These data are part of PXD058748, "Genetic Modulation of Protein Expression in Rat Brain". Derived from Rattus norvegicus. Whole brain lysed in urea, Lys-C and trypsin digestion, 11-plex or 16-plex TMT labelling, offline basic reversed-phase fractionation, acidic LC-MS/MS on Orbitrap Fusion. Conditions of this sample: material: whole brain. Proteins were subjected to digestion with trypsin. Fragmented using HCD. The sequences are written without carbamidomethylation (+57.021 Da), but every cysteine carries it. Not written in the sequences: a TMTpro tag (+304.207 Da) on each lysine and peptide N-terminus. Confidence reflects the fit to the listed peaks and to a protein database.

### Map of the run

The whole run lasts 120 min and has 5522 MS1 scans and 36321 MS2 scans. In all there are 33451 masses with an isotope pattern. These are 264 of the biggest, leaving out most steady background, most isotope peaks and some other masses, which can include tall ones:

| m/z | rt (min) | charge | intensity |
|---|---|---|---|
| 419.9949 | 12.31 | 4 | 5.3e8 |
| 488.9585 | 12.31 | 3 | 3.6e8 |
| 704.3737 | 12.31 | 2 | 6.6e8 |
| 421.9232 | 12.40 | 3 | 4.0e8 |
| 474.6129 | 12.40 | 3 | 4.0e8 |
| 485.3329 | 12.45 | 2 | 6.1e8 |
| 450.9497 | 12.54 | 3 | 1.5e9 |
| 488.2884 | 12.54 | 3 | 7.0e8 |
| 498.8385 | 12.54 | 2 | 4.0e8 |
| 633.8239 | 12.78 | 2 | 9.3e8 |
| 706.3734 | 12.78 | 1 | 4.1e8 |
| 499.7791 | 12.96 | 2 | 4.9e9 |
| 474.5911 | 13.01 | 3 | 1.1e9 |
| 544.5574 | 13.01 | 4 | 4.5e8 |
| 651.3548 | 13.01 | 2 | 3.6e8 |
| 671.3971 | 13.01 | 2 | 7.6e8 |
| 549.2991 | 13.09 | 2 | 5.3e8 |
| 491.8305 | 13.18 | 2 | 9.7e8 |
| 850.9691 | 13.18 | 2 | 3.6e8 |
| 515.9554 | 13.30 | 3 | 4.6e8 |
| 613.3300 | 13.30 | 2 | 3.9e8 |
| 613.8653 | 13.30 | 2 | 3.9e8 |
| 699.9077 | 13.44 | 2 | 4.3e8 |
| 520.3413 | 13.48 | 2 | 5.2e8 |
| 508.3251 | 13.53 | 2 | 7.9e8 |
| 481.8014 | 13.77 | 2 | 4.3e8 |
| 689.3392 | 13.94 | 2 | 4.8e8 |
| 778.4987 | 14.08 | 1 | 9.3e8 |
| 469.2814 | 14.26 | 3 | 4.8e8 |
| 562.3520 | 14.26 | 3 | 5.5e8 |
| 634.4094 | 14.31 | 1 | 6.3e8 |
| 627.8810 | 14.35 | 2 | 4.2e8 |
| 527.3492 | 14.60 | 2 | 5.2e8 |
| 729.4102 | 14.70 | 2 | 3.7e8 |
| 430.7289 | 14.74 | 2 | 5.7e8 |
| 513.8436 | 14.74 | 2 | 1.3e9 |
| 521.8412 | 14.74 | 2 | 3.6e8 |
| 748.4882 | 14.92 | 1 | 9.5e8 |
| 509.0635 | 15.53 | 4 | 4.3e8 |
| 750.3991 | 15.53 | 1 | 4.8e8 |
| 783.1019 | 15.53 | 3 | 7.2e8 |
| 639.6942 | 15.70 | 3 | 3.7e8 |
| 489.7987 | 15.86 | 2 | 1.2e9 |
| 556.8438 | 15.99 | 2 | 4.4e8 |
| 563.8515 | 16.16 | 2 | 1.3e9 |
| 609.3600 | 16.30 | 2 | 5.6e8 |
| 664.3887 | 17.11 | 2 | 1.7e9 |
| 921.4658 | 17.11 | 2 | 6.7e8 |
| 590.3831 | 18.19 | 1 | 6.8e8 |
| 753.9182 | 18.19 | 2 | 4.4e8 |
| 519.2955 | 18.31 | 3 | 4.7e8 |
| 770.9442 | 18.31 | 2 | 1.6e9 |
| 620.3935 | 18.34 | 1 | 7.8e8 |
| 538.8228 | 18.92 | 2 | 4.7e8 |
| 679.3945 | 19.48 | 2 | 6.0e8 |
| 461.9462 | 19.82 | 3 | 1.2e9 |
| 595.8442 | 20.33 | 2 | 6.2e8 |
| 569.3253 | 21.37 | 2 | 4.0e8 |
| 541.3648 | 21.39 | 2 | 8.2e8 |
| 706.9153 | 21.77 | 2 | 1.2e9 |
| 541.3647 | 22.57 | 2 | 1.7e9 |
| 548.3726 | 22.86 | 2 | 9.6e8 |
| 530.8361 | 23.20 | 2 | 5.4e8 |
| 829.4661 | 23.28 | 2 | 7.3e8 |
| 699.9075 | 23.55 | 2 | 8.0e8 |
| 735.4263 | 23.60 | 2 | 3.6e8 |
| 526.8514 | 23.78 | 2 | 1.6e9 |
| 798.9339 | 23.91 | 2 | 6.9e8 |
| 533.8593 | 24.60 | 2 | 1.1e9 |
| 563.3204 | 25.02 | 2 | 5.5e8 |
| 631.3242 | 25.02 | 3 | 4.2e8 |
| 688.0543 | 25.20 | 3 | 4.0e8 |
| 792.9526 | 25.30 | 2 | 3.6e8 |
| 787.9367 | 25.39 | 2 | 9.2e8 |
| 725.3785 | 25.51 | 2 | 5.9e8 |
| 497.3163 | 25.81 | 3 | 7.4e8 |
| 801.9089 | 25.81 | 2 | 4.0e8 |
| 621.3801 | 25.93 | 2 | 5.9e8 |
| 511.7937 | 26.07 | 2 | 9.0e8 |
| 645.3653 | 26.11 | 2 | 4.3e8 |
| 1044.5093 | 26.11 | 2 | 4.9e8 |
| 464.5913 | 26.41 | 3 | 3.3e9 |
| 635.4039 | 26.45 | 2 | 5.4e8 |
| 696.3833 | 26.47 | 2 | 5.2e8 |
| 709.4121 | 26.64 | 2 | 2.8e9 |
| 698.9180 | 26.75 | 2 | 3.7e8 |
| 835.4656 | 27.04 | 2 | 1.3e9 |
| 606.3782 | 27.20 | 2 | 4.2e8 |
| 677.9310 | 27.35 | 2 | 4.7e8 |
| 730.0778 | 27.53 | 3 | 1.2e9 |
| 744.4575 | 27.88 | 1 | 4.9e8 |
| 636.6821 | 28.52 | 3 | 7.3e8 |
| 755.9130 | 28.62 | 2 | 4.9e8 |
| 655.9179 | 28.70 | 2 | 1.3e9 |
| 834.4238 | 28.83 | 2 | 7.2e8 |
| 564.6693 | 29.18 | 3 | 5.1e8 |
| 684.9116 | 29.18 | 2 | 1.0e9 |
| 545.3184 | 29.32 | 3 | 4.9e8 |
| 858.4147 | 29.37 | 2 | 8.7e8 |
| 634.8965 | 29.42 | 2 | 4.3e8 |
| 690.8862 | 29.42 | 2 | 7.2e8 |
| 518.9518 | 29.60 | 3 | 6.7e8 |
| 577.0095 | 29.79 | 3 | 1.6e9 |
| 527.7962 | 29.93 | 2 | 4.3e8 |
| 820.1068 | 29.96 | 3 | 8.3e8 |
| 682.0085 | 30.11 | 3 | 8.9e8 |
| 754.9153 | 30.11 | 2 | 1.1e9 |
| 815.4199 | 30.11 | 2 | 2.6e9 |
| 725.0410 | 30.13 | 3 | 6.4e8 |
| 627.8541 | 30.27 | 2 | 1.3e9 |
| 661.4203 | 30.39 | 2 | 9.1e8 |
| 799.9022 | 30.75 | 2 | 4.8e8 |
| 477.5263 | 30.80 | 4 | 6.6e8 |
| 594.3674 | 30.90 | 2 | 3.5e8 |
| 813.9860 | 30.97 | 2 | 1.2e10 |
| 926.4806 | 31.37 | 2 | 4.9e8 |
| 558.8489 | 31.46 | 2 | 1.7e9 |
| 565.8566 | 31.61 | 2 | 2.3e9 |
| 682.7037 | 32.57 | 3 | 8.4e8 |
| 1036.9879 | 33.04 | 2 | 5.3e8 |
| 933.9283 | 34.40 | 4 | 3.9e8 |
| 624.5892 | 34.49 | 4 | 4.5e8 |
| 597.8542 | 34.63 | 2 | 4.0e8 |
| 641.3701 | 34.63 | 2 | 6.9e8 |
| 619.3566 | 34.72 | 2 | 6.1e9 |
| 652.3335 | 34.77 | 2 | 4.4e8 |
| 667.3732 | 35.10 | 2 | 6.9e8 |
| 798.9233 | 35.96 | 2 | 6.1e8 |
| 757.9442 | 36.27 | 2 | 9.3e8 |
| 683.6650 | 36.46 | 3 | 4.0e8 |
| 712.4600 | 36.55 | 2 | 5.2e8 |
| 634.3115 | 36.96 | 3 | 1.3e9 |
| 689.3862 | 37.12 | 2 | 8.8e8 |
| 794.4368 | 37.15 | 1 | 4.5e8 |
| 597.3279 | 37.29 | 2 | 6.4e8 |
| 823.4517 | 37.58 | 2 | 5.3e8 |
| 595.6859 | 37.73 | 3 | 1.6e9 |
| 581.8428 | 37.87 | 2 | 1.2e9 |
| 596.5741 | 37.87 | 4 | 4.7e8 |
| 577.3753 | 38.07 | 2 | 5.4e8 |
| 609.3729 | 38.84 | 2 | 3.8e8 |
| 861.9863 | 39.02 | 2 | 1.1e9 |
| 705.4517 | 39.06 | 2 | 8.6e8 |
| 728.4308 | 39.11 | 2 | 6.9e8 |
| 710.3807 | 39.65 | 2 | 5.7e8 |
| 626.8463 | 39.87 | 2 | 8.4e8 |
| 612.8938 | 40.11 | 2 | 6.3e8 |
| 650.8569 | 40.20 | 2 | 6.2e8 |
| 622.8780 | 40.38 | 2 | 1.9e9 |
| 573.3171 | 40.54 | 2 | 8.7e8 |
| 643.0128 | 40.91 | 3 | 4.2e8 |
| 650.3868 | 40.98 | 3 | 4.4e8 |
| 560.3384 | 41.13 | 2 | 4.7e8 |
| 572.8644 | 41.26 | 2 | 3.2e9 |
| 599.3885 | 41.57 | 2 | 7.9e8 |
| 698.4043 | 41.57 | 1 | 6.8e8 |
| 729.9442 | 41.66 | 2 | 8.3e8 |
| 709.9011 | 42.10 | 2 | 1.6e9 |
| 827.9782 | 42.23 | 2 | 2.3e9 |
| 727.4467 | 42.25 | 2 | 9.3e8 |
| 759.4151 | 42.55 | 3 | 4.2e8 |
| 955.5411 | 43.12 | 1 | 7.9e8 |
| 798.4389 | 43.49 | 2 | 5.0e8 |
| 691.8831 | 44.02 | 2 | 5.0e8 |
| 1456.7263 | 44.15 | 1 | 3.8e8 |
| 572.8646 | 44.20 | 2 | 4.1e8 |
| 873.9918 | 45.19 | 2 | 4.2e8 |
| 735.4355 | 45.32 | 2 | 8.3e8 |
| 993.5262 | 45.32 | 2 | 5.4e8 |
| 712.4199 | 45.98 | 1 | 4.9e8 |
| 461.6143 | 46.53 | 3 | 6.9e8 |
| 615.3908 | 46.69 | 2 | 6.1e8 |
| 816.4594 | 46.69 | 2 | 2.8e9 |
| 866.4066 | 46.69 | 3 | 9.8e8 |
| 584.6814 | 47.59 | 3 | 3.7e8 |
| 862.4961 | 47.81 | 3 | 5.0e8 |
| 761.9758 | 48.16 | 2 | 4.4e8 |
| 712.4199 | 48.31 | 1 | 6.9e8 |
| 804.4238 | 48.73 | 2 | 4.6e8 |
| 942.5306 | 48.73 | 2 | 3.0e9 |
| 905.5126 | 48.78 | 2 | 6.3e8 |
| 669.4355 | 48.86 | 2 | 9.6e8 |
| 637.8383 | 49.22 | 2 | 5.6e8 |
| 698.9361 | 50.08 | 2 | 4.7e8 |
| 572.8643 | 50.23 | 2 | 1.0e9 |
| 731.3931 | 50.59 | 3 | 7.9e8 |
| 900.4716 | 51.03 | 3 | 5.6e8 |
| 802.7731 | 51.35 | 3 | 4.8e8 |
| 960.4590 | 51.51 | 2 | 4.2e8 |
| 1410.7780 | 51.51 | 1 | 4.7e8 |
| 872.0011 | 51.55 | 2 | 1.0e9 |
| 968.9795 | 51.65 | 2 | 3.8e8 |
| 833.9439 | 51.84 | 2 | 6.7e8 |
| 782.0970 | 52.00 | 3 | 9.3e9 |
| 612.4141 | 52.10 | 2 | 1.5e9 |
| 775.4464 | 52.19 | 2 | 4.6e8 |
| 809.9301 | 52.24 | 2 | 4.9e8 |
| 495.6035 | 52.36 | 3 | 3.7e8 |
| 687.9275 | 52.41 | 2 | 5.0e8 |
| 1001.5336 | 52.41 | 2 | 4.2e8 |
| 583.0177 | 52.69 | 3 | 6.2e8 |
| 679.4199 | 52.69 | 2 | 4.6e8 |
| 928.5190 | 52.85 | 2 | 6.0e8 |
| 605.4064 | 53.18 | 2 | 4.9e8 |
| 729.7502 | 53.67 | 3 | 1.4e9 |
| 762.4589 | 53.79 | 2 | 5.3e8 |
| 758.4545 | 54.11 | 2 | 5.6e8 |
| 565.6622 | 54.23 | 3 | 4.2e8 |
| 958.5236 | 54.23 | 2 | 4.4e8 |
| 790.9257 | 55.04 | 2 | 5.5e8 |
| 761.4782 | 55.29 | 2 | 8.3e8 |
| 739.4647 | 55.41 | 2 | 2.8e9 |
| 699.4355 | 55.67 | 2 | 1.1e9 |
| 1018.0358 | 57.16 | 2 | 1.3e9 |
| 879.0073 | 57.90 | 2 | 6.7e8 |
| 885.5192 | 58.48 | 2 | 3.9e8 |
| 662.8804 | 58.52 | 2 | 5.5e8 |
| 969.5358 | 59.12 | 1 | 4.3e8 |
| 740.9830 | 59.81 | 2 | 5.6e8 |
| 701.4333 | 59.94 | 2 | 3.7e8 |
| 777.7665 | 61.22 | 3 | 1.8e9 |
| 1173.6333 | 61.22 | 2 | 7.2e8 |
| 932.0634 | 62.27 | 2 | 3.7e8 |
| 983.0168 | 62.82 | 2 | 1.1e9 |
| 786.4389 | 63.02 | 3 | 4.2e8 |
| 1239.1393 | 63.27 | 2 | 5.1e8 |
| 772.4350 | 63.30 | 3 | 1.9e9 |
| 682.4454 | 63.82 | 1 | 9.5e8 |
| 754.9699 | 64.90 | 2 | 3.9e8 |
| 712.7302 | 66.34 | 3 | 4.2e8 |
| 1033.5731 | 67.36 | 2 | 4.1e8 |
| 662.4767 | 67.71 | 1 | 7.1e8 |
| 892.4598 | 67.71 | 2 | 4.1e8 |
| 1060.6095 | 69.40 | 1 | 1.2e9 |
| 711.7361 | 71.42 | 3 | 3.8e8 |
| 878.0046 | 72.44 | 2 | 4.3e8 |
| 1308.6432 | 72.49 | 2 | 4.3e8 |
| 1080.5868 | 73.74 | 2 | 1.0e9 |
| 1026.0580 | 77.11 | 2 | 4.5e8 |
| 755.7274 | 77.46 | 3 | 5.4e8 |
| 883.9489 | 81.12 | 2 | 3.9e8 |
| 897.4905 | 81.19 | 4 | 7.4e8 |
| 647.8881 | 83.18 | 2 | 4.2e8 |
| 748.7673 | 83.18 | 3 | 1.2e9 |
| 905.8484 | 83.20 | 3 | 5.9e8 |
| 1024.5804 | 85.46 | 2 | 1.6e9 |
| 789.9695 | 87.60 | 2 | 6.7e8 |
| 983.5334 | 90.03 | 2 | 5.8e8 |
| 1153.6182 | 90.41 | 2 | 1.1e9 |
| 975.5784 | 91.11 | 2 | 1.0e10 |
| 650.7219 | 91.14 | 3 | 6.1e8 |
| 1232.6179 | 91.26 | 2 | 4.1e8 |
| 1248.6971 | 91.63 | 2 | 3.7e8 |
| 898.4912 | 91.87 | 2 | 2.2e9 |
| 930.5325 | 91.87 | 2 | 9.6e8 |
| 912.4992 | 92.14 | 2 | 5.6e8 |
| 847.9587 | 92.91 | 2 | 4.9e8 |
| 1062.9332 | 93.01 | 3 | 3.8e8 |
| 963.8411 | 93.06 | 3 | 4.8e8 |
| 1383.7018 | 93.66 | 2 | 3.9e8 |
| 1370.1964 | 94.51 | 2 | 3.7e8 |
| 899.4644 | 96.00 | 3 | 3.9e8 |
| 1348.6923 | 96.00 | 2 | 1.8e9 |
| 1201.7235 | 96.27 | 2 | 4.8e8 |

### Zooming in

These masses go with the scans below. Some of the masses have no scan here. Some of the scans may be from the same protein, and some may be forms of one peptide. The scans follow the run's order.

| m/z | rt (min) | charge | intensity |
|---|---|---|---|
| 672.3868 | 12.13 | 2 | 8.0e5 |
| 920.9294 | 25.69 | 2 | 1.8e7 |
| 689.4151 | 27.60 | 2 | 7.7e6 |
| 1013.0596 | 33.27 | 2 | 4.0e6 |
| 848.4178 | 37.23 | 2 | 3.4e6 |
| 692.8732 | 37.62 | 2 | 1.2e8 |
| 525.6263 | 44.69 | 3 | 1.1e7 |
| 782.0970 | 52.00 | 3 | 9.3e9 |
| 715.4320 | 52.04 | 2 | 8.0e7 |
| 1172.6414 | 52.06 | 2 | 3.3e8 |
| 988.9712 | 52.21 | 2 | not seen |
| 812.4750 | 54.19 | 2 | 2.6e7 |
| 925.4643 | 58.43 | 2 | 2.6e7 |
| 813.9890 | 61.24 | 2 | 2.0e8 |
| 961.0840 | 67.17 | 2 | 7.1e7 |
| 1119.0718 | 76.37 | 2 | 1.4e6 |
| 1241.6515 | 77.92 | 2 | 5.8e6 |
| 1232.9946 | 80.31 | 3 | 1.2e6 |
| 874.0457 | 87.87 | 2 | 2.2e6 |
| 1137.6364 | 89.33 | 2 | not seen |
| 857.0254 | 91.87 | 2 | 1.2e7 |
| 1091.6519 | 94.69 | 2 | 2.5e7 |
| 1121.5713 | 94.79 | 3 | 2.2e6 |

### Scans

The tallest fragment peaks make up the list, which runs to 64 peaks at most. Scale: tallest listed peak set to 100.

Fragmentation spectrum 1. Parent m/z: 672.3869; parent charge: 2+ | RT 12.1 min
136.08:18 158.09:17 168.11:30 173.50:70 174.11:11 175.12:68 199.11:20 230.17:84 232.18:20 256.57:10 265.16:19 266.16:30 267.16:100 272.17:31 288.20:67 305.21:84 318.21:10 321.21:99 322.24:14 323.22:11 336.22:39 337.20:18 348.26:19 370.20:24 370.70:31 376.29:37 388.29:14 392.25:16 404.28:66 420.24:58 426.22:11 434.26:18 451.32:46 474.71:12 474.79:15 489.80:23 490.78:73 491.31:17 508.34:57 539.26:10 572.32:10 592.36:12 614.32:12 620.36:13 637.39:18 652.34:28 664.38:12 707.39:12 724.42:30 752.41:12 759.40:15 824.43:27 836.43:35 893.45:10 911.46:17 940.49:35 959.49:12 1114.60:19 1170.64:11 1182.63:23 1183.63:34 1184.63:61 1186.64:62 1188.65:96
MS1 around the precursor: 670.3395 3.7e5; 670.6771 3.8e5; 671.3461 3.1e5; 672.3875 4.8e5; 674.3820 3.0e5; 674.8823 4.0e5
Peptide: VSESEGK
P(correct): 99%
From: Oxysterol-binding protein (Osbpl11, A6IRL8)
Fragment matches:
- y1, 451.32
- y2, 508.34
- y3, 637.39
- y4, 724.42
- y6, 940.49
- b1, 404.28
- b2, 491.31
- b3, 620.36
- b4, 707.39
- b5, 836.43
- b6, 893.45
- a1, 376.29
- a3, 592.36
- tag ion, 305.21

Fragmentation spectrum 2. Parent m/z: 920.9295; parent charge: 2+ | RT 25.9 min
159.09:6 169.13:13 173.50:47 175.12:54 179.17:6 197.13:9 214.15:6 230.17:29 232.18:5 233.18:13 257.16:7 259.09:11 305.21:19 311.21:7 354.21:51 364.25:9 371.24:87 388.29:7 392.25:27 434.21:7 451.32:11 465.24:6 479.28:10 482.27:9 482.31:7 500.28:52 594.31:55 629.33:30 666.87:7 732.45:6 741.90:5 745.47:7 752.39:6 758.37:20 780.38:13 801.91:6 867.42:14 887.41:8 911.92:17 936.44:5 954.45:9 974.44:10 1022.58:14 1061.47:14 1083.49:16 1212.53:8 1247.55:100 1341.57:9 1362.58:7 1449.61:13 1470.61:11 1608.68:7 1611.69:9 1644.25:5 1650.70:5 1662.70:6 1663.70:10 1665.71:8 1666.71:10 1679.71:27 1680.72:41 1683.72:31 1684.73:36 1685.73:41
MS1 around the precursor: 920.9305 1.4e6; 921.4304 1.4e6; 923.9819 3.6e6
Peptide: SSDWSSEEEEPVR
P(correct): 99%
From: Atlastin-1 (Atl1, Q6PST4)
Fragment matches:
- y1, 175.12
- y3, 371.24
- y4, 500.28
- y5, 629.33
- y6, 758.37
- y7, 887.41
- y8, 974.44
- y9, 1061.47
- y10, 1247.55
- y11, 1362.58
- y12, 1449.61
- b1, 392.25
- b2, 479.28
- b3, 594.31
- b4, 780.38
- b5, 867.42
- b6, 954.45
- b7, 1083.49
- b8, 1212.53
- b9, 1341.57
- b10, 1470.61
- y2-NH3, 257.16
- y3-NH3, 354.21
- y4-H2O, 482.27
- b6-H2O, 936.44
- a1, 364.25
- a4, 752.39
- prec-H2O²⁺, 911.92
- PV-CO internal, 169.13
- PV internal, 197.13
- EE internal, 259.09
- imm(W), 159.09
- tag ion, 305.21

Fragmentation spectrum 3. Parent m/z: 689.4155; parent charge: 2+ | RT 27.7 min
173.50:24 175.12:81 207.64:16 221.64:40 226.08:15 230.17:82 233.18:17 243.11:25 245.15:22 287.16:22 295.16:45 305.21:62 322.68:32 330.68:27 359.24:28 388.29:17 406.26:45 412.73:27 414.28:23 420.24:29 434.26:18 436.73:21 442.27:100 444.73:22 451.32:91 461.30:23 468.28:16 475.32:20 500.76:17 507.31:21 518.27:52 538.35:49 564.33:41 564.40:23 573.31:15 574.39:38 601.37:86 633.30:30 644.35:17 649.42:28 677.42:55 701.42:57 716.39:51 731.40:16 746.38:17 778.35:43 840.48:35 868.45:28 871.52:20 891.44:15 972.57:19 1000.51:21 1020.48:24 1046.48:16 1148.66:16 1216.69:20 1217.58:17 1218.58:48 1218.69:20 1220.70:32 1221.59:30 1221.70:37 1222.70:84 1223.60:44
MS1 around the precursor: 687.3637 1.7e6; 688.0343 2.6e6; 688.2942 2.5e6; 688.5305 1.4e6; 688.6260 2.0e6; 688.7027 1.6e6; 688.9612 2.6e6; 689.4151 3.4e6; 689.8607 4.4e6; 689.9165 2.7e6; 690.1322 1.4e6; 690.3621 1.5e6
Peptide: TTGIYSK
P(correct): 99%
From: Carboxypeptidase D (Cpd, Q9JHW1)
Fragment matches:
- y1, 451.32
- y2, 538.35
- y3, 701.42
- y5, 871.52
- y6, 972.57
- b1, 406.26
- b2, 507.31
- b3, 564.33
- b4, 677.42
- b5, 840.48
- a4, 649.42
- tag ion, 305.21
Likely also present: NEDDLELAR (2+, m/z 689.86): y1 175.12, y3 359.24, y5 601.37, y6 716.39, b4 778.35, b5 891.44, b6 1020.48

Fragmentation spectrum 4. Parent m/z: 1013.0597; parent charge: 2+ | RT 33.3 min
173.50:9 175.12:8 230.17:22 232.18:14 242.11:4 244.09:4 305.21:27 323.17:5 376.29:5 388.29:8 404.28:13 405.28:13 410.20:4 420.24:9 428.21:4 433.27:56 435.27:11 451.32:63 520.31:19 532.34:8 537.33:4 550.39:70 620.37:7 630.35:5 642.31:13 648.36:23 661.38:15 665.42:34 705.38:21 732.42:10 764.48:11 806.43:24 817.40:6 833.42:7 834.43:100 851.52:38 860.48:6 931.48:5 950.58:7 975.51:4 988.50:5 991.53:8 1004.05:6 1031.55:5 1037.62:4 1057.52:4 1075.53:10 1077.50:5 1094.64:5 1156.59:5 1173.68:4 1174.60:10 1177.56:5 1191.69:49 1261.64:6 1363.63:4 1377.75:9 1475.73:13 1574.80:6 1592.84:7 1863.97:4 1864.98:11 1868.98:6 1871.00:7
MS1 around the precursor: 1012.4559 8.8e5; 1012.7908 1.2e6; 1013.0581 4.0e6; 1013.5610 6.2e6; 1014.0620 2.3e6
Peptide: QSQGEPGSVSVDVK
P(correct): 99%
From: Synemin (Synm, G3V9G5)
Fragment matches:
- y1, 451.32
- y2, 550.39
- y3, 665.42
- y4, 764.48
- y5, 851.52
- y6, 950.58
- y7, 1037.62
- y8, 1094.64
- y9, 1191.69
- y11, 1377.75
- y13, 1592.84
- b1, 433.27
- b2, 520.31
- b3, 648.36
- b4, 705.38
- b5, 834.43
- b6, 931.48
- b7, 988.50
- b8, 1075.53
- b9, 1174.60
- b10, 1261.64
- b12, 1475.73
- b13, 1574.80
- y9-H2O, 1173.68
- b3-H2O, 630.35
- b5-NH3, 817.40
- b8-H2O, 1057.52
- b9-H2O, 1156.59
- a1, 405.28
- a3, 620.37
- a5, 806.43
- prec-H2O²⁺, 1004.05
- PGS internal, 242.11
- PGSVS internal, 428.21
- tag ion, 305.21

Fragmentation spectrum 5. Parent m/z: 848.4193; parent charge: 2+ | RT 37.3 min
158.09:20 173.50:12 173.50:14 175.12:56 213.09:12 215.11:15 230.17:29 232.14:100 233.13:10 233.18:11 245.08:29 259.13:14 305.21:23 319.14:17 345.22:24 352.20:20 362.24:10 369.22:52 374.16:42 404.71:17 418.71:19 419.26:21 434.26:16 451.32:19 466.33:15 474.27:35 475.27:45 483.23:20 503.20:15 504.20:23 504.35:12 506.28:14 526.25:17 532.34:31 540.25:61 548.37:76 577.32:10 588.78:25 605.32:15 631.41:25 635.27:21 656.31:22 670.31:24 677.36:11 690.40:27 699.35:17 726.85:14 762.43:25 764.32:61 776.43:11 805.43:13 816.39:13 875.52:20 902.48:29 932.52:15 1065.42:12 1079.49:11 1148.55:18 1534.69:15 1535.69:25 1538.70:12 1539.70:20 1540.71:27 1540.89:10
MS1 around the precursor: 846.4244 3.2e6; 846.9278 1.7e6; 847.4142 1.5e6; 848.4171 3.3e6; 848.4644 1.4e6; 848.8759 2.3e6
Peptide: GGLVWDENSSDGR
P(correct): 99%
From: Dual specificity protein kinase CLK3 (Clk3, Q63117)
Fragment matches:
- y1, 175.12
- y2, 232.14
- y6, 635.27
- y7, 764.32
- y9, 1065.42
- b1, 362.24
- b2, 419.26
- b3, 532.34
- b4, 631.41
- b6, 932.52
- y1-NH3, 158.09
- y2-NH3, 215.11
- y5-NH3, 504.20
- a3, 504.35
- tag ion, 305.21

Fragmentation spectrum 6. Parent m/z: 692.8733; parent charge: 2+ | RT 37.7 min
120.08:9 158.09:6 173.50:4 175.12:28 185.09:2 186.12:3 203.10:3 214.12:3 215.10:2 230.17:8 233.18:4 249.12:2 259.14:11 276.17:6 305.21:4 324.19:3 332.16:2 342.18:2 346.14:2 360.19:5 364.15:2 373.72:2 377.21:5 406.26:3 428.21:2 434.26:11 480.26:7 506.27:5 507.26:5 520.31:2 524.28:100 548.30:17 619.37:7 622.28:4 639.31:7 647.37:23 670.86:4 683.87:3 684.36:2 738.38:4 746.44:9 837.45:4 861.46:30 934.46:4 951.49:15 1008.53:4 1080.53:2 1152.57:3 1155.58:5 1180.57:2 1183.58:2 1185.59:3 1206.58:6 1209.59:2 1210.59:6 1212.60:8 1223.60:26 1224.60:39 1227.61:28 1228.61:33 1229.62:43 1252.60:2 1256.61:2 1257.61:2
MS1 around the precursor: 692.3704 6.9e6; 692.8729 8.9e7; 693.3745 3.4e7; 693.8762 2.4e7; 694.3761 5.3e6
Peptide: ENVVDFTTR
P(correct): 99%
From: Glutamate receptor ionotropic, delta-2 (Grid2, Q63226)
Fragment matches:
- y1, 175.12
- y2, 276.17
- y3, 377.21
- y4, 524.28
- y5, 639.31
- y6, 738.38
- y7, 837.45
- y8, 951.49
- b1, 434.26
- b2, 548.30
- b3, 647.37
- b4, 746.44
- b5, 861.46
- b6, 1008.53
- y1-NH3, 158.09
- y2-NH3, 259.14
- y3-NH3, 360.19
- y4-H2O, 506.27
- y4-NH3, 507.26
- y5-NH3, 622.28
- y8-NH3, 934.46
- a1, 406.26
- a2, 520.31
- a3, 619.37
- prec-H2O²⁺, 683.87
- prec-NH3²⁺, 684.36
- TT-H2O internal, 185.09
- NV-CO internal, 186.12
- TT internal, 203.10
- NV internal, 214.12
- VD internal, 215.10
- FT internal, 249.12
- DFT-H2O internal, 346.14
- DFT internal, 364.15
- NVVD internal, 428.21
- imm(F), 120.08
- tag ion, 305.21

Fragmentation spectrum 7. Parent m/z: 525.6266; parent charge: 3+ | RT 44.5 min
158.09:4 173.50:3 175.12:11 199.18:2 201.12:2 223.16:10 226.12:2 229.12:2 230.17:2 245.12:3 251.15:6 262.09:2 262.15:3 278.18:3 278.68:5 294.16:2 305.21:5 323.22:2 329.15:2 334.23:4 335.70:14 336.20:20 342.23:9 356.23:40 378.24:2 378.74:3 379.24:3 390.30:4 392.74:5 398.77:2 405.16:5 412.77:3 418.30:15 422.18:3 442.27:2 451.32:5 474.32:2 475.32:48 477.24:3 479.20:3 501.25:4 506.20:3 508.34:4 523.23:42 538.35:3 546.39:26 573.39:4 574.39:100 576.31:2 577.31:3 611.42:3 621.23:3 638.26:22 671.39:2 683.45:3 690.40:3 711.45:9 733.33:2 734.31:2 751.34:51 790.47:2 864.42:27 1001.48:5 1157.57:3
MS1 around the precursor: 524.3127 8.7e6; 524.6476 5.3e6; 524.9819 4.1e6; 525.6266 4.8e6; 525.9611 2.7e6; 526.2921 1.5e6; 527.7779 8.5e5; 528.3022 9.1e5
Peptide: LGVHILDTCSR
P(correct): 99%
From: Metabotropic glutamate receptor 3 (Grm3, P31422)
Fragment matches:
- y1, 175.12
- y2, 262.15
- y3, 422.18
- y4, 523.23
- y5, 638.26
- y6, 751.34
- y7, 864.42
- y8, 1001.48
- y8²⁺, 501.25
- y10, 1157.57
- b1, 418.30
- b2, 475.32
- b3, 574.39
- b4, 711.45
- b4²⁺, 356.23
- b5²⁺, 412.77
- y1-NH3, 158.09
- y2-NH3, 245.12
- y3-NH3, 405.16
- y4-NH3, 506.20
- y5-NH3, 621.23
- y6-H2O, 733.33
- y6-NH3, 734.31
- a1, 390.30
- a3, 546.39
- a4, 683.45
- LD-CO internal, 201.12
- HI-CO internal, 223.16
- LD internal, 229.12
- HI internal, 251.15
- TC internal, 262.09
- GVH internal, 294.16
- tag ion, 305.21

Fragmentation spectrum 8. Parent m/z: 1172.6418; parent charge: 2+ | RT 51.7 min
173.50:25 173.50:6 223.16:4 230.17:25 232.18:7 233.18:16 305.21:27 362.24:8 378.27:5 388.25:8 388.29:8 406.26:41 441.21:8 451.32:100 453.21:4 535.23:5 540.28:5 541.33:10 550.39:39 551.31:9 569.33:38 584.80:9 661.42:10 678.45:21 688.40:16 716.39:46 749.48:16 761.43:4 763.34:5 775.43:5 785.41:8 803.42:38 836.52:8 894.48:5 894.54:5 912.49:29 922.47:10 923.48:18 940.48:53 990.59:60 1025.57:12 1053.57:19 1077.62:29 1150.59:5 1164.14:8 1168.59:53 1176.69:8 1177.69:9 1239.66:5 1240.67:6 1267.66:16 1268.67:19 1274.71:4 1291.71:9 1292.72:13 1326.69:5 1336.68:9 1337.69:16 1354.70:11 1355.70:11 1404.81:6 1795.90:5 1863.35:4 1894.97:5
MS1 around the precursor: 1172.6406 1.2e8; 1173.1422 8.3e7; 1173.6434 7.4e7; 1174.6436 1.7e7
Peptide: TYFSHIDVSPGSAQVK
P(correct): 99%
From: Hemoglobin subunit alpha-1/2 (Hba1, P01946) (or a close relative)
Fragment matches:
- y1, 451.32
- y2, 550.39
- y3, 678.45
- y4, 749.48
- y5, 836.52
- y7, 990.59
- y8, 1077.62
- y9, 1176.69
- y10, 1291.71
- y11, 1404.81
- b1, 406.26
- b2, 569.33
- b3, 716.39
- b4, 803.42
- b5, 940.48
- b6, 1053.57
- b7, 1168.59
- b8, 1267.66
- b9, 1354.70
- y3-NH3, 661.42
- b2-H2O, 551.31
- b4-H2O, 785.41
- b5-H2O, 922.47
- b7-H2O, 1150.59
- b9-H2O, 1336.68
- a1, 378.27
- a2, 541.33
- a3, 688.40
- a4, 775.43
- a5, 912.49
- a6, 1025.57
- a8, 1239.66
- a9, 1326.69
- prec-NH3²⁺, 1164.14
- PGSAQ internal, 441.21
- SHID internal, 453.21
- YFSH internal, 535.23
- PGSAQV internal, 540.28
- tag ion, 305.21
- y9 iso1, 1177.69
- a8 iso1, 1240.67
- b8 iso1, 1268.67
- y10 iso1, 1292.72
- b9 iso1, 1355.70

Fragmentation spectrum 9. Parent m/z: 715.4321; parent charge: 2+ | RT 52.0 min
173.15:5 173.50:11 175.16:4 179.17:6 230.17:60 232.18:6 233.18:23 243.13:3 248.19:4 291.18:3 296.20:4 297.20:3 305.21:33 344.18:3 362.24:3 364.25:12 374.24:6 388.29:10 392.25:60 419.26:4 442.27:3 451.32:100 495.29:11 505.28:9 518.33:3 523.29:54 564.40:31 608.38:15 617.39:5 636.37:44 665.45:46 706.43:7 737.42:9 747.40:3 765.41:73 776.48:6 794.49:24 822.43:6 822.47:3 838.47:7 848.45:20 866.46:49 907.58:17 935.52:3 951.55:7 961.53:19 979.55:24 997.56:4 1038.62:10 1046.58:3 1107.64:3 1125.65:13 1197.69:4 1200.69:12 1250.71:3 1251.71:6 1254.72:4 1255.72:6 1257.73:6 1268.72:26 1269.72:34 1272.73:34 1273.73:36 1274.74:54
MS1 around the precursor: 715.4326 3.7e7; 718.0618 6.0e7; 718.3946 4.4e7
Peptide: SMLETIK
P(correct): 99%
From: Glutamate receptor ionotropic, delta-2 (Grid2, Q63226)
Fragment matches:
- y1, 451.32
- y2, 564.40
- y3, 665.45
- y4, 794.49
- y5, 907.58
- y6, 1038.62
- b1, 392.25
- b2, 523.29
- b3, 636.37
- b4, 765.41
- b5, 866.46
- b6, 979.55
- y4-H2O, 776.48
- b2-H2O, 505.28
- b4-H2O, 747.40
- b5-H2O, 848.45
- b6-H2O, 961.53
- a1, 364.25
- a2, 495.29
- a3, 608.38
- a4, 737.42
- a5, 838.47
- a6, 951.55
- prec-H2O²⁺, 706.43
- LE internal, 243.13
- LET internal, 344.18
- tag ion, 305.21

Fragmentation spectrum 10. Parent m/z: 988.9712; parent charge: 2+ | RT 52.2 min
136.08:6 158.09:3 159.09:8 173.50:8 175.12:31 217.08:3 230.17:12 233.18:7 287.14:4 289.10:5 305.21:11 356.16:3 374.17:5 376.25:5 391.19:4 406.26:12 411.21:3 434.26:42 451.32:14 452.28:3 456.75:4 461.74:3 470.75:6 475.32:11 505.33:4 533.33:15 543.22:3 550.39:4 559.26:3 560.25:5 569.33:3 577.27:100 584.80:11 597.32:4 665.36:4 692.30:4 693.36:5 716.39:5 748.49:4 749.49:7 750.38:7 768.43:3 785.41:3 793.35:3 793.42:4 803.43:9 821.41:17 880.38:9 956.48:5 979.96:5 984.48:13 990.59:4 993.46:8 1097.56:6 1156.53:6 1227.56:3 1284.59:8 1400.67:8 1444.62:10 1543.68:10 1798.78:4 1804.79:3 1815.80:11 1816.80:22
Peptide: EVCGAYLSTDWSER
P(correct): 99%
From: TBC1 domain family member 24 (Tbc1d24, A0A0G2K5B0)
Fragment matches:
- y1, 175.12
- y3, 391.19
- y4, 577.27
- y5, 692.30
- y6, 793.35
- y7, 880.38
- y8, 993.46
- y9, 1156.53
- y10, 1227.56
- y11, 1284.59
- y12, 1444.62
- y13, 1543.68
- b1, 434.26
- b2, 533.33
- b3, 693.36
- b4, 750.38
- b5, 821.41
- b6, 984.48
- b7, 1097.56
- b10, 1400.67
- y1-NH3, 158.09
- y2-NH3, 287.14
- y3-NH3, 374.17
- y4-H2O, 559.26
- y4-NH3, 560.25
- a1, 406.26
- a2, 505.33
- a3, 665.36
- a5, 793.42
- a6, 956.48
- prec-H2O²⁺, 979.96
- TD internal, 217.08
- CGA internal, 289.10
- imm(Y), 136.08
- imm(W), 159.09
- tag ion, 305.21

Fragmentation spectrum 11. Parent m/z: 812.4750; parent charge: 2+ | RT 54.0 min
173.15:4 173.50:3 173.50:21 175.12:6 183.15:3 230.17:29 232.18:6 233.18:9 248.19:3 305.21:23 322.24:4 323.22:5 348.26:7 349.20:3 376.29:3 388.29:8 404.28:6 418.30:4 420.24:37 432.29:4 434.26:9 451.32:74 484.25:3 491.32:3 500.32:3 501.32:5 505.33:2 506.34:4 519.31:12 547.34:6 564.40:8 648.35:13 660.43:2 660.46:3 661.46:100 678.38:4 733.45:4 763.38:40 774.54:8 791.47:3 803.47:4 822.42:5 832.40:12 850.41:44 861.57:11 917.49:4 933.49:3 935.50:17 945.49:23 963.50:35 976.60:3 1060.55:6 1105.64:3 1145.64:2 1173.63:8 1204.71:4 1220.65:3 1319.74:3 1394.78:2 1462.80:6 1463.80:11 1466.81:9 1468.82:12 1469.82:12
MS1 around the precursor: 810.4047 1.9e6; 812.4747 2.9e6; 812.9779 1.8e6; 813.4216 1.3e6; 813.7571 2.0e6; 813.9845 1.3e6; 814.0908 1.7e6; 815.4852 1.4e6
Peptide: DVEDSLPIK
P(correct): 99%
From: Protein SON (Son, F1MAQ7)
Fragment matches:
- y1, 451.32
- y2, 564.40
- y3, 661.46
- y4, 774.54
- y5, 861.57
- y6, 976.60
- y7, 1105.64
- y8, 1204.71
- b1, 420.24
- b2, 519.31
- b3, 648.35
- b4, 763.38
- b5, 850.41
- b6, 963.50
- b7, 1060.55
- b8, 1173.63
- b5-H2O, 832.40
- b6-H2O, 945.49
- a2, 491.32
- a5, 822.42
- a6, 935.50
- a8, 1145.64
- prec-H2O²⁺, 803.47
- tag ion, 305.21

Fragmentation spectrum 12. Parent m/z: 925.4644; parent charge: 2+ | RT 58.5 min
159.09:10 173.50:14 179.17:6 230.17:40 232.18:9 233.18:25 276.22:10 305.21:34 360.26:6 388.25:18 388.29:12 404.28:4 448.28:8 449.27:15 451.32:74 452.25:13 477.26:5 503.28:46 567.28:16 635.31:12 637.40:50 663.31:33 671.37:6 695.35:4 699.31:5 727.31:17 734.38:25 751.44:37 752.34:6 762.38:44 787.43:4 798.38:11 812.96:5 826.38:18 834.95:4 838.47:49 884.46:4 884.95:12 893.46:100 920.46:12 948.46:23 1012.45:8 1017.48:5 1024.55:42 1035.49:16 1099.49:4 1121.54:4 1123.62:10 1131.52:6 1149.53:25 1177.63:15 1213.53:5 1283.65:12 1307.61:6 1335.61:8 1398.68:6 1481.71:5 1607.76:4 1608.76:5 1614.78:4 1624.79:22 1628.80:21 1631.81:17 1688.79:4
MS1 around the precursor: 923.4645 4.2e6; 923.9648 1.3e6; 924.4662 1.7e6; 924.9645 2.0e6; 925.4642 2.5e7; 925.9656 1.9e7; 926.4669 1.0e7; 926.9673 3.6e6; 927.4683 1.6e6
Peptide: M(ox)DCVWSNWK
P(correct): 99%
From: Isoform RTN1-S of Reticulon-1 (Rtn1, Q64548-2)
Fragment matches:
- y1, 451.32
- y2, 637.40
- y3, 751.44
- y4, 838.47
- y5, 1024.55
- y6, 1123.62
- y7, 1283.65
- y8, 1398.68
- b1, 452.25
- b2, 567.28
- b3, 727.31
- b4, 826.38
- b5, 1012.45
- b6, 1099.49
- b7, 1213.53
- b2-CH4SO, 503.28
- b3-CH4SO, 663.31
- b4-CH4SO, 762.38
- b5-CH4SO, 948.46
- b6-CH4SO, 1035.49
- b7-CH4SO, 1149.53
- b8-CH4SO, 1335.61
- a3, 699.31
- a4, 798.38
- prec-CH4SO²⁺, 893.46
- imm(W), 159.09
- tag ion, 305.21

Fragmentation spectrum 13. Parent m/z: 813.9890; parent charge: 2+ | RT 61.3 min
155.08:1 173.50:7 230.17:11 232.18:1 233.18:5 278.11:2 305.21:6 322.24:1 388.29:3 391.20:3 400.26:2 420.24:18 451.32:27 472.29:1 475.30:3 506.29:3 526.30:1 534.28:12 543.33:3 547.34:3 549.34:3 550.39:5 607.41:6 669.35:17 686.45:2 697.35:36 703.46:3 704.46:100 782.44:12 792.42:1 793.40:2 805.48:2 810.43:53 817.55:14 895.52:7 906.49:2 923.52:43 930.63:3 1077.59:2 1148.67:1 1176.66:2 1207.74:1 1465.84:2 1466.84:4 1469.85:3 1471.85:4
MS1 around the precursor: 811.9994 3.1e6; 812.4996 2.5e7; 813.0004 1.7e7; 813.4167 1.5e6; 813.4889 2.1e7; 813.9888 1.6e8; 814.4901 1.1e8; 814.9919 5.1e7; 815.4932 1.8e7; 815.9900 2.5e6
Peptide: DNYLLPGVK
P(correct): 99%
From: Metabotropic glutamate receptor 3 (Grm3, P31422)
Fragment matches:
- y1, 451.32
- y2, 550.39
- y3, 607.41
- y4, 704.46
- y5, 817.55
- y6, 930.63
- y8, 1207.74
- b1, 420.24
- b2, 534.28
- b3, 697.35
- b4, 810.43
- b5, 923.52
- b7, 1077.59
- b8, 1176.66
- y4-H2O, 686.45
- b4-H2O, 792.42
- b4-NH3, 793.40
- b5-NH3, 906.49
- a2, 506.29
- a3, 669.35
- a4, 782.44
- a5, 895.52
- a8, 1148.67
- prec-NH3²⁺, 805.48
- PG internal, 155.08
- NY internal, 278.11
- NYL internal, 391.20
- tag ion, 305.21

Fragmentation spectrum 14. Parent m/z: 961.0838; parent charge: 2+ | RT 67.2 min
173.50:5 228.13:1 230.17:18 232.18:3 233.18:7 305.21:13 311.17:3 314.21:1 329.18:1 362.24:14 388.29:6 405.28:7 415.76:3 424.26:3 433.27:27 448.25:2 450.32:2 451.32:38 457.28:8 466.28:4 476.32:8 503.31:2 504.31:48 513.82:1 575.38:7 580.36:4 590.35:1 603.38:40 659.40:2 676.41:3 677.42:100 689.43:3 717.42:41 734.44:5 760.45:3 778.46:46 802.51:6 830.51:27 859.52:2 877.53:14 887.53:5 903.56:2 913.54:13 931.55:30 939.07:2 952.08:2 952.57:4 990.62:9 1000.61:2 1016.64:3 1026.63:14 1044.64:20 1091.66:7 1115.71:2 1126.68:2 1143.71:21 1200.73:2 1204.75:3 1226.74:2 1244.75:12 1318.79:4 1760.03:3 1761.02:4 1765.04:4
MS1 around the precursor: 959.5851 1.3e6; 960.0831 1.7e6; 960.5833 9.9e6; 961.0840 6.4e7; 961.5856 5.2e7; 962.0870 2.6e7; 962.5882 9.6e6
Peptide: GAAVNLTLVTPEK
P(correct): 99%
From: Mitochondrial glutamate carrier 1 (Slc25a22, A0A0G2K5L2) (or a close relative)
Fragment matches:
- y1, 451.32
- y2, 580.36
- y3, 677.42
- y4, 778.46
- y5, 877.53
- y6, 990.62
- y7, 1091.66
- y8, 1204.75
- y9, 1318.79
- b1, 362.24
- b2, 433.27
- b3, 504.31
- b4, 603.38
- b5, 717.42
- b6, 830.51
- b7, 931.55
- b8, 1044.64
- b9, 1143.71
- b10, 1244.75
- y3-H2O, 659.40
- y4-H2O, 760.45
- y5-H2O, 859.52
- b7-H2O, 913.54
- b8-H2O, 1026.63
- b9-NH3, 1126.68
- b10-H2O, 1226.74
- a2, 405.28
- a3, 476.32
- a4, 575.38
- a5, 689.43
- a6, 802.51
- a7, 903.56
- a8, 1016.64
- a9, 1115.71
- prec-H2O²⁺, 952.08
- prec-NH3²⁺, 952.57
- NL internal, 228.13
- NLT-H2O internal, 311.17
- TLV internal, 314.21
- NLT internal, 329.18
- tag ion, 305.21

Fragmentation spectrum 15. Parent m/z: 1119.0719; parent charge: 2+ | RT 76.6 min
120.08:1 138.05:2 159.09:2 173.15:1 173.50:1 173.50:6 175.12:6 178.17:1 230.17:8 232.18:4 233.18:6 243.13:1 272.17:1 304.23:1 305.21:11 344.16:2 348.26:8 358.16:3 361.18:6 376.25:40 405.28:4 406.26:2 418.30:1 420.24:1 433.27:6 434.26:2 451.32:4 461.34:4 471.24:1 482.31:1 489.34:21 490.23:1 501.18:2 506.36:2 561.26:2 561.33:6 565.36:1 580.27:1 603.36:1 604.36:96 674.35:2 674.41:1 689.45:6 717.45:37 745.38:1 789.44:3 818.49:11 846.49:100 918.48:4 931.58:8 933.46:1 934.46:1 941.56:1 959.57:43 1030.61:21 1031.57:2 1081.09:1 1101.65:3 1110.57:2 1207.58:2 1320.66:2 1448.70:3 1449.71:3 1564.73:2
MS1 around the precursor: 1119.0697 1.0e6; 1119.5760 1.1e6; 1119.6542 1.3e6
Peptide: QQLDELSWSTALAEGER
P(correct): 90%
From: Synemin (Synm, G3V9G5)
Fragment matches:
- y1, 175.12
- y3, 361.18
- y4, 490.23
- y5, 561.26
- y6, 674.35
- y7, 745.38
- y9, 933.46
- y13, 1448.70
- b1, 433.27
- b2, 561.33
- b3, 674.41
- b4, 789.44
- b5, 918.48
- b6, 1031.57
- y3-NH3, 344.16
- a1, 405.28
- imm(W), 159.09
- tag ion, 305.21
- y9 iso1, 934.46
- y13 iso1, 1449.71

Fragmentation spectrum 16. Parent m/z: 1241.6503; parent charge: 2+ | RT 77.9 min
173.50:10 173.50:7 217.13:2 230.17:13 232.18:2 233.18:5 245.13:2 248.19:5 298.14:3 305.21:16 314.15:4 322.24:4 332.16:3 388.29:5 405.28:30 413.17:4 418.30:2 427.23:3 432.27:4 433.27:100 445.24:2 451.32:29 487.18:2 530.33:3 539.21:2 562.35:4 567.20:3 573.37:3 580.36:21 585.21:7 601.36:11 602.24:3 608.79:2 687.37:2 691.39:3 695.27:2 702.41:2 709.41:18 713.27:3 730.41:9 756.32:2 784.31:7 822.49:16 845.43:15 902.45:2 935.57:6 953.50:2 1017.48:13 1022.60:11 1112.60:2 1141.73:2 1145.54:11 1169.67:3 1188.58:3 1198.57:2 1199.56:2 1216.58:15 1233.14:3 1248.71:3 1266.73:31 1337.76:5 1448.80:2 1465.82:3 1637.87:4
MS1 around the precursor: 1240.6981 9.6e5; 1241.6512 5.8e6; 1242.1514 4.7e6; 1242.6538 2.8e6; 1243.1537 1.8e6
Peptide: QPAEDGDQAPFSLLEEK
P(correct): 99%
From: Coronin (Coro2a, A0A0G2QC56)
Fragment matches:
- y1, 451.32
- y2, 580.36
- y3, 709.41
- y4, 822.49
- y5, 935.57
- y6, 1022.60
- y7, 1169.67
- y8, 1266.73
- y9, 1337.76
- y10, 1465.82
- y12, 1637.87
- b1, 433.27
- b2, 530.33
- b3, 601.36
- b4, 730.41
- b5, 845.43
- b6, 902.45
- b7, 1017.48
- b8, 1145.54
- b9, 1216.58
- y2-H2O, 562.35
- y3-H2O, 691.39
- y8-H2O, 1248.71
- y10-NH3, 1448.80
- b9-H2O, 1198.57
- b9-NH3, 1199.56
- a1, 405.28
- a3, 573.37
- a4, 702.41
- a9, 1188.58
- prec-NH3²⁺, 1233.14
- PF-CO internal, 217.13
- PF internal, 245.13
- PAE internal, 298.14
- PFS-H2O internal, 314.15
- PFS internal, 332.16
- PAED internal, 413.17
- PFSL internal, 445.24
- PAEDGD internal, 585.21
- PFSLLE internal, 687.37
- tag ion, 305.21

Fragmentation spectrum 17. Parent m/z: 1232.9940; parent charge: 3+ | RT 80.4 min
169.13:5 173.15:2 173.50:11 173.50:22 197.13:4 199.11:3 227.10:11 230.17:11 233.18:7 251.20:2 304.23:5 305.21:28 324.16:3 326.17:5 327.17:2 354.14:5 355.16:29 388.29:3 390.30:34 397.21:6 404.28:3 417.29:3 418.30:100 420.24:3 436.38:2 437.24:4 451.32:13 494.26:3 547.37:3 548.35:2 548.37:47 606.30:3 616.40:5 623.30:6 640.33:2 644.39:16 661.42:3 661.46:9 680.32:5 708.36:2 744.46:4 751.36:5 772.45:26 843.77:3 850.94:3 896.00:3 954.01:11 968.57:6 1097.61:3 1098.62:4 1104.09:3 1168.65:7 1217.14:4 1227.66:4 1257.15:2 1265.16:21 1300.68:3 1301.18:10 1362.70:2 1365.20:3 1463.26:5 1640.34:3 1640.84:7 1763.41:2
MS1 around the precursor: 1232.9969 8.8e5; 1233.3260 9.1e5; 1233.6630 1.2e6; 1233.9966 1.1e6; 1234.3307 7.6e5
Peptide: LPEQPVEAPPEIADSSMTRPQESLELPK
P(correct): 90%
From: Protein SON (Son, F1MAQ7)
Fragment matches:
- y1, 451.32
- y2, 548.37
- y3, 661.46
- y14²⁺, 954.01
- y20²⁺, 1265.16
- y21²⁺, 1300.68
- y22²⁺, 1365.20
- y24²⁺, 1463.26
- y27²⁺, 1640.34
- b1, 418.30
- b3, 644.39
- b4, 772.45
- b6, 968.57
- b7, 1097.61
- b8, 1168.65
- a1, 390.30
- a3, 616.40
- a4, 744.46
- PV-CO internal, 169.13
- PV internal, 197.13
- PE-CO internal, 199.11
- PE internal, 227.10
- PPE internal, 324.16
- PVE internal, 326.17
- PEQ internal, 355.16
- PVEA internal, 397.21
- PPEI internal, 437.24
- PVEAP internal, 494.26
- PPEIAD internal, 623.30
- PEQPVE internal, 680.32
- tag ion, 305.21
- b7 iso1, 1098.62
- y27²⁺ iso1, 1640.84

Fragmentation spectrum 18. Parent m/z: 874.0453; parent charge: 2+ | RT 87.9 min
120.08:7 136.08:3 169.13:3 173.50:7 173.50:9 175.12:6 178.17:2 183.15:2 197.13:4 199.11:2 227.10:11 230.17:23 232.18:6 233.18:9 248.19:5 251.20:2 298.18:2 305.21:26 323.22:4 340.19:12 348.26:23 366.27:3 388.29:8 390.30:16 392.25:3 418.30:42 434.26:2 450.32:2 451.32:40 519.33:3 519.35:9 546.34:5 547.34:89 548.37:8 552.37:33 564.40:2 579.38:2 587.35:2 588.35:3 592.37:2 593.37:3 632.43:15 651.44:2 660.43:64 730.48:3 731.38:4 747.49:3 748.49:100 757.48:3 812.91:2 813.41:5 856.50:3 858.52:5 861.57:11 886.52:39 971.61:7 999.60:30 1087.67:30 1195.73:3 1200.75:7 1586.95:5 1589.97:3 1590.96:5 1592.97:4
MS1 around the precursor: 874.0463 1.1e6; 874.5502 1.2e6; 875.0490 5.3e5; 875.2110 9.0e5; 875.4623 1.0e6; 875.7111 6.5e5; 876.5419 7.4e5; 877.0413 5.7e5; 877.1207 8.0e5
Peptide: LELPEIPVTK
P(correct): 99%
From: Similar to A-kinase anchor protein 11 (Protein kinase A-anchoring protein 11) (PRKA11) (A kinase anchor protein 220 kDa) (AKAP 220) (HAKAP220) (Akap11, A6HTX6)
Fragment matches:
- y1, 451.32
- y2, 552.37
- y3, 651.44
- y4, 748.49
- y5, 861.57
- y7, 1087.67
- y8, 1200.75
- b1, 418.30
- b2, 547.34
- b3, 660.43
- b4, 757.48
- b5, 886.52
- b6, 999.60
- b8, 1195.73
- y4-H2O, 730.48
- y8-NH3²⁺, 592.37
- a1, 390.30
- a2, 519.35
- a3, 632.43
- a5, 858.52
- a6, 971.61
- PV-CO internal, 169.13
- PV internal, 197.13
- PE-CO internal, 199.11
- PE internal, 227.10
- PVT internal, 298.18
- ELP internal, 340.19
- tag ion, 305.21

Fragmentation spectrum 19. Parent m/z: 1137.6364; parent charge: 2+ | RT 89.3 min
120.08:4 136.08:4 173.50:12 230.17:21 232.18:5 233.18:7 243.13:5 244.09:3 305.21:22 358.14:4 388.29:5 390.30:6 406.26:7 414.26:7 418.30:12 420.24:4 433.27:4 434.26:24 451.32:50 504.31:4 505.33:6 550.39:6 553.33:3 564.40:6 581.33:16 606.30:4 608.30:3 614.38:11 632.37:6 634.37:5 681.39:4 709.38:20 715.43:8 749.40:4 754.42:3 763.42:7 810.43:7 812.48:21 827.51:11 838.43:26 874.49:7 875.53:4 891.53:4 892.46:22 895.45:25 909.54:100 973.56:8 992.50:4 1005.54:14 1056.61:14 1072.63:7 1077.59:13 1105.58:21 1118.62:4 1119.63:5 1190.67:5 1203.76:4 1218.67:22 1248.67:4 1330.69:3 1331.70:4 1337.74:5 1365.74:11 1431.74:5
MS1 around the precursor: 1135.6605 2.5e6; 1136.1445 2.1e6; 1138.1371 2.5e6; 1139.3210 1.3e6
Peptide: EFQEGPLLFPPTYK
P(correct): 99%
From: Inositol polyphosphate 5-phosphatase K (Inpp5k, Q5XIU8)
Fragment matches:
- y1, 451.32
- y2, 614.38
- y3, 715.43
- y4, 812.48
- y5, 909.54
- y6, 1056.61
- b1, 434.26
- b2, 581.33
- b3, 709.38
- b4, 838.43
- b5, 895.45
- b6, 992.50
- b7, 1105.58
- b8, 1218.67
- b9, 1365.74
- y5-H2O, 891.53
- a1, 406.26
- a2, 553.33
- a3, 681.39
- a4, 810.43
- a7, 1077.59
- a8, 1190.67
- a9, 1337.74
- imm(F), 120.08
- imm(Y), 136.08
- tag ion, 305.21
Likely also present: QAQIEVVPSASALIIK (2+, m/z 1138.20): b2 504.31, y2 564.40, b3 632.37, b5 874.49, b6 973.56, b7 1072.63, y9 1203.76

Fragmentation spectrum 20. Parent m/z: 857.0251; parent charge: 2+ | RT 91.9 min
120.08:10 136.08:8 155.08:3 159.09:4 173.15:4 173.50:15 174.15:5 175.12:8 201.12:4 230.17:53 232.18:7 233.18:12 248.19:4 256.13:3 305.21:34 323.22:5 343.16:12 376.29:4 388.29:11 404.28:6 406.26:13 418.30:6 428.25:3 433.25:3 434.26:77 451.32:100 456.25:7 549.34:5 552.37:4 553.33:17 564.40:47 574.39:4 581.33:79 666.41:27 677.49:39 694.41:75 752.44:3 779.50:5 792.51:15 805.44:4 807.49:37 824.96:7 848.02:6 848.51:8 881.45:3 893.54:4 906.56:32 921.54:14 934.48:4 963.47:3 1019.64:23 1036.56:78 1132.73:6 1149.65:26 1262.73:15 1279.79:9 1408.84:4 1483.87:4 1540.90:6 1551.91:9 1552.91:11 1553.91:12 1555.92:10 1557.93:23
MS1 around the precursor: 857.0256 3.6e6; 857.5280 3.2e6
Peptide: EFIINDILK
P(correct): 99%
From: Vacuolar protein sorting 13 homolog D (Vps13d, A0A8I6GHP9)
Fragment matches:
- y1, 451.32
- y2, 564.40
- y3, 677.49
- y4, 792.51
- y5, 906.56
- y6, 1019.64
- y7, 1132.73
- y8, 1279.79
- b1, 434.26
- b2, 581.33
- b3, 694.41
- b4, 807.49
- b5, 921.54
- b6, 1036.56
- b7, 1149.65
- b8, 1262.73
- a1, 406.26
- a2, 553.33
- a3, 666.41
- a4, 779.50
- a5, 893.54
- prec-H2O²⁺, 848.02
- prec-NH3²⁺, 848.51
- IND internal, 343.16
- IIND internal, 456.25
- imm(F), 120.08
- tag ion, 305.21

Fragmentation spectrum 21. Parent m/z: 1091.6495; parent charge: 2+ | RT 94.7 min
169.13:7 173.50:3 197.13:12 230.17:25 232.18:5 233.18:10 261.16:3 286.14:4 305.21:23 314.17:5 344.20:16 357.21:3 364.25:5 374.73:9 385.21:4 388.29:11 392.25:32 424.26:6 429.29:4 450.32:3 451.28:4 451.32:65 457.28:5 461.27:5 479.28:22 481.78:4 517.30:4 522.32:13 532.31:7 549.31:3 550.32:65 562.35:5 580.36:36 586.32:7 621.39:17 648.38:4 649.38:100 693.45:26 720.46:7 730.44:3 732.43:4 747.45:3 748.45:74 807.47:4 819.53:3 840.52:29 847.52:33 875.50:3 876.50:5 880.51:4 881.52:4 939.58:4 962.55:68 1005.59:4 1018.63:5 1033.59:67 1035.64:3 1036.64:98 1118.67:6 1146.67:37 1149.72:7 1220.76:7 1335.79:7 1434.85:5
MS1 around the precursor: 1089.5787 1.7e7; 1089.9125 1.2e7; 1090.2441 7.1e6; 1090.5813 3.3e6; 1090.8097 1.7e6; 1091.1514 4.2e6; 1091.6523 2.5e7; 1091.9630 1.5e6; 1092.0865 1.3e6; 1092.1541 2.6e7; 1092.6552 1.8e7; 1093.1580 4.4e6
Peptide: SSAVVVDAIPVFLEK
P(correct): 99%
From: E3 ubiquitin-protein ligase TRIP12 (Trip12, F1LP64)
Fragment matches:
- y1, 451.32
- y2, 580.36
- y3, 693.45
- y4, 840.52
- y5, 939.58
- y6, 1036.64
- y7, 1149.72
- y8, 1220.76
- y9, 1335.79
- y10, 1434.85
- b1, 392.25
- b2, 479.28
- b3, 550.32
- b4, 649.38
- b5, 748.45
- b6, 847.52
- b7, 962.55
- b8, 1033.59
- b9, 1146.67
- y2-H2O, 562.35
- y6-H2O, 1018.63
- b2-H2O, 461.27
- b3-H2O, 532.31
- b5-H2O, 730.44
- a1, 364.25
- a2, 451.28
- a3, 522.32
- a4, 621.39
- a5, 720.46
- a6, 819.53
- a8, 1005.59
- a9, 1118.67
- PV-CO internal, 169.13
- PV internal, 197.13
- FL internal, 261.16
- VDA internal, 286.14
- VVD internal, 314.17
- PVF internal, 344.20
- SAVV internal, 357.21
- VVDA internal, 385.21
- IPVF internal, 457.28
- PVFLE internal, 586.32
- tag ion, 305.21

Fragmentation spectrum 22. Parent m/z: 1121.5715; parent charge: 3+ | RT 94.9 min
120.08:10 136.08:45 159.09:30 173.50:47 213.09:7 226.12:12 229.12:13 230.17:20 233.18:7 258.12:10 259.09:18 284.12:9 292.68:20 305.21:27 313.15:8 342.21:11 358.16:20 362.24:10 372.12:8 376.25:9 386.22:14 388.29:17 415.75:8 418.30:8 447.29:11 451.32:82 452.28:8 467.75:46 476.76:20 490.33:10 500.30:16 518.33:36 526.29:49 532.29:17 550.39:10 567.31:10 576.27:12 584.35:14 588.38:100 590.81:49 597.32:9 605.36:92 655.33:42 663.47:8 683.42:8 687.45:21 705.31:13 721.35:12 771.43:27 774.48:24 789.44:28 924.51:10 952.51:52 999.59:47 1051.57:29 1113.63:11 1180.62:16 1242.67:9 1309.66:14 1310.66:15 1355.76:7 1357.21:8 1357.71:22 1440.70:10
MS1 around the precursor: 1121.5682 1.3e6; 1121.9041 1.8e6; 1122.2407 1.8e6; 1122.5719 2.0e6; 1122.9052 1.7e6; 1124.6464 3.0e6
Peptide: GGVSPSYVEEMYFAWLENPQSVHK
P(correct): 99%
From: 2-oxoglutarate dehydrogenase-like, mitochondrial (Ogdhl, D3ZQD3)
Fragment matches:
- y1, 451.32
- y2, 588.38
- y3, 687.45
- y4, 774.48
- y6, 999.59
- y6²⁺, 500.30
- y7, 1113.63
- y8, 1242.67
- y9, 1355.76
- b1, 362.24
- b3, 518.33
- b4, 605.36
- b6, 789.44
- b7, 952.51
- b8, 1051.57
- b9, 1180.62
- b10, 1309.66
- b11, 1440.70
- a3, 490.33
- a7, 924.51
- PQ internal, 226.12
- VE internal, 229.12
- AW internal, 258.12
- EE internal, 259.09
- PQS internal, 313.15
- VEE internal, 358.16
- PSYVE internal, 576.27
- PSYVEE internal, 705.31
- imm(F), 120.08
- imm(Y), 136.08
- imm(W), 159.09
- tag ion, 305.21
- b10 iso1, 1310.66

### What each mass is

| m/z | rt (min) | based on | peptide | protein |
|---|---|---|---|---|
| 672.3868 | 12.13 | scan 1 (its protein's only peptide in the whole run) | VSESEGK | Osbpl11 (rests on one peptide) |
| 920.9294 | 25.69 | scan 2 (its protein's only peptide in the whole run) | SSDWSSEEEEPVR | Atl1 (rests on one peptide) |
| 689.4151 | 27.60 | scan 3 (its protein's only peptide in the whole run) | TTGIYSK | Cpd (rests on one peptide) |
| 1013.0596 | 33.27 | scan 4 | QSQGEPGSVSVDVK | Synm |
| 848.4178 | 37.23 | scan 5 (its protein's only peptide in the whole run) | GGLVWDENSSDGR | Clk3 (rests on one peptide) |
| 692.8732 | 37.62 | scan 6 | ENVVDFTTR | Grid2 |
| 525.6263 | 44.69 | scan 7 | LGVHILDTCSR | Grm3 |
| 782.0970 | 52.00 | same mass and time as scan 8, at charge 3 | TYFSHIDVSPGSAQVK | Hba1 (or a close relative) |
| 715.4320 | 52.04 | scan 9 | SMLETIK | Grid2 |
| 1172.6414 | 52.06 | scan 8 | TYFSHIDVSPGSAQVK | Hba1 (or a close relative) |
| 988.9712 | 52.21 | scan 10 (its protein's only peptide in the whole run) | EVCGAYLSTDWSER | Tbc1d24 (rests on one peptide) |
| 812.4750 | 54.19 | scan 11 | DVEDSLPIK | Son |
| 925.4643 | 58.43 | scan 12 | M(ox)DCVWSNWK | Rtn1 |
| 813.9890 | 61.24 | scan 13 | DNYLLPGVK | Grm3 |
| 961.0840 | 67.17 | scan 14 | GAAVNLTLVTPEK | Slc25a22 (or a close relative) |
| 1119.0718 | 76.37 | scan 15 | QQLDELSWSTALAEGER | Synm |
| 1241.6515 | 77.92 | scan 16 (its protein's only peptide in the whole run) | QPAEDGDQAPFSLLEEK | Coro2a (rests on one peptide) |
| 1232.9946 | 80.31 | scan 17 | LPEQPVEAPPEIADSSMTRPQESLELPK | Son |
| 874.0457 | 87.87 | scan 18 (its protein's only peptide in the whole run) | LELPEIPVTK | Akap11 (rests on one peptide) |
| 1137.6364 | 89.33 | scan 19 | EFQEGPLLFPPTYK | Inpp5k |
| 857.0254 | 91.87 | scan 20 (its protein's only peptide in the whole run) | EFIINDILK | Vps13d (rests on one peptide) |
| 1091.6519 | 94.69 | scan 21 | SSAVVVDAIPVFLEK | Trip12 |
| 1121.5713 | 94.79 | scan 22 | GGVSPSYVEEMYFAWLENPQSVHK | Ogdhl |

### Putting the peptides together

- Scans 4 and 15: 2 peptides of Synemin (Synm, G3V9G5). These scans cover residues 69-85 and 972-985 of its 1557 residues.
- Scans 6 and 9: 2 peptides of Glutamate receptor ionotropic, delta-2 (Grid2, Q63226). These scans cover residues 368-374 and 531-539 of its 1007 residues.
- Scans 7 and 13: 2 peptides of Metabotropic glutamate receptor 3 (Grm3, P31422). These scans cover residues 82-101 of its 879 residues.
- Scans 11 and 17: 2 peptides of Protein SON (Son, F1MAQ7). These scans cover residues 336-363 and 1699-1707 of its 2446 residues.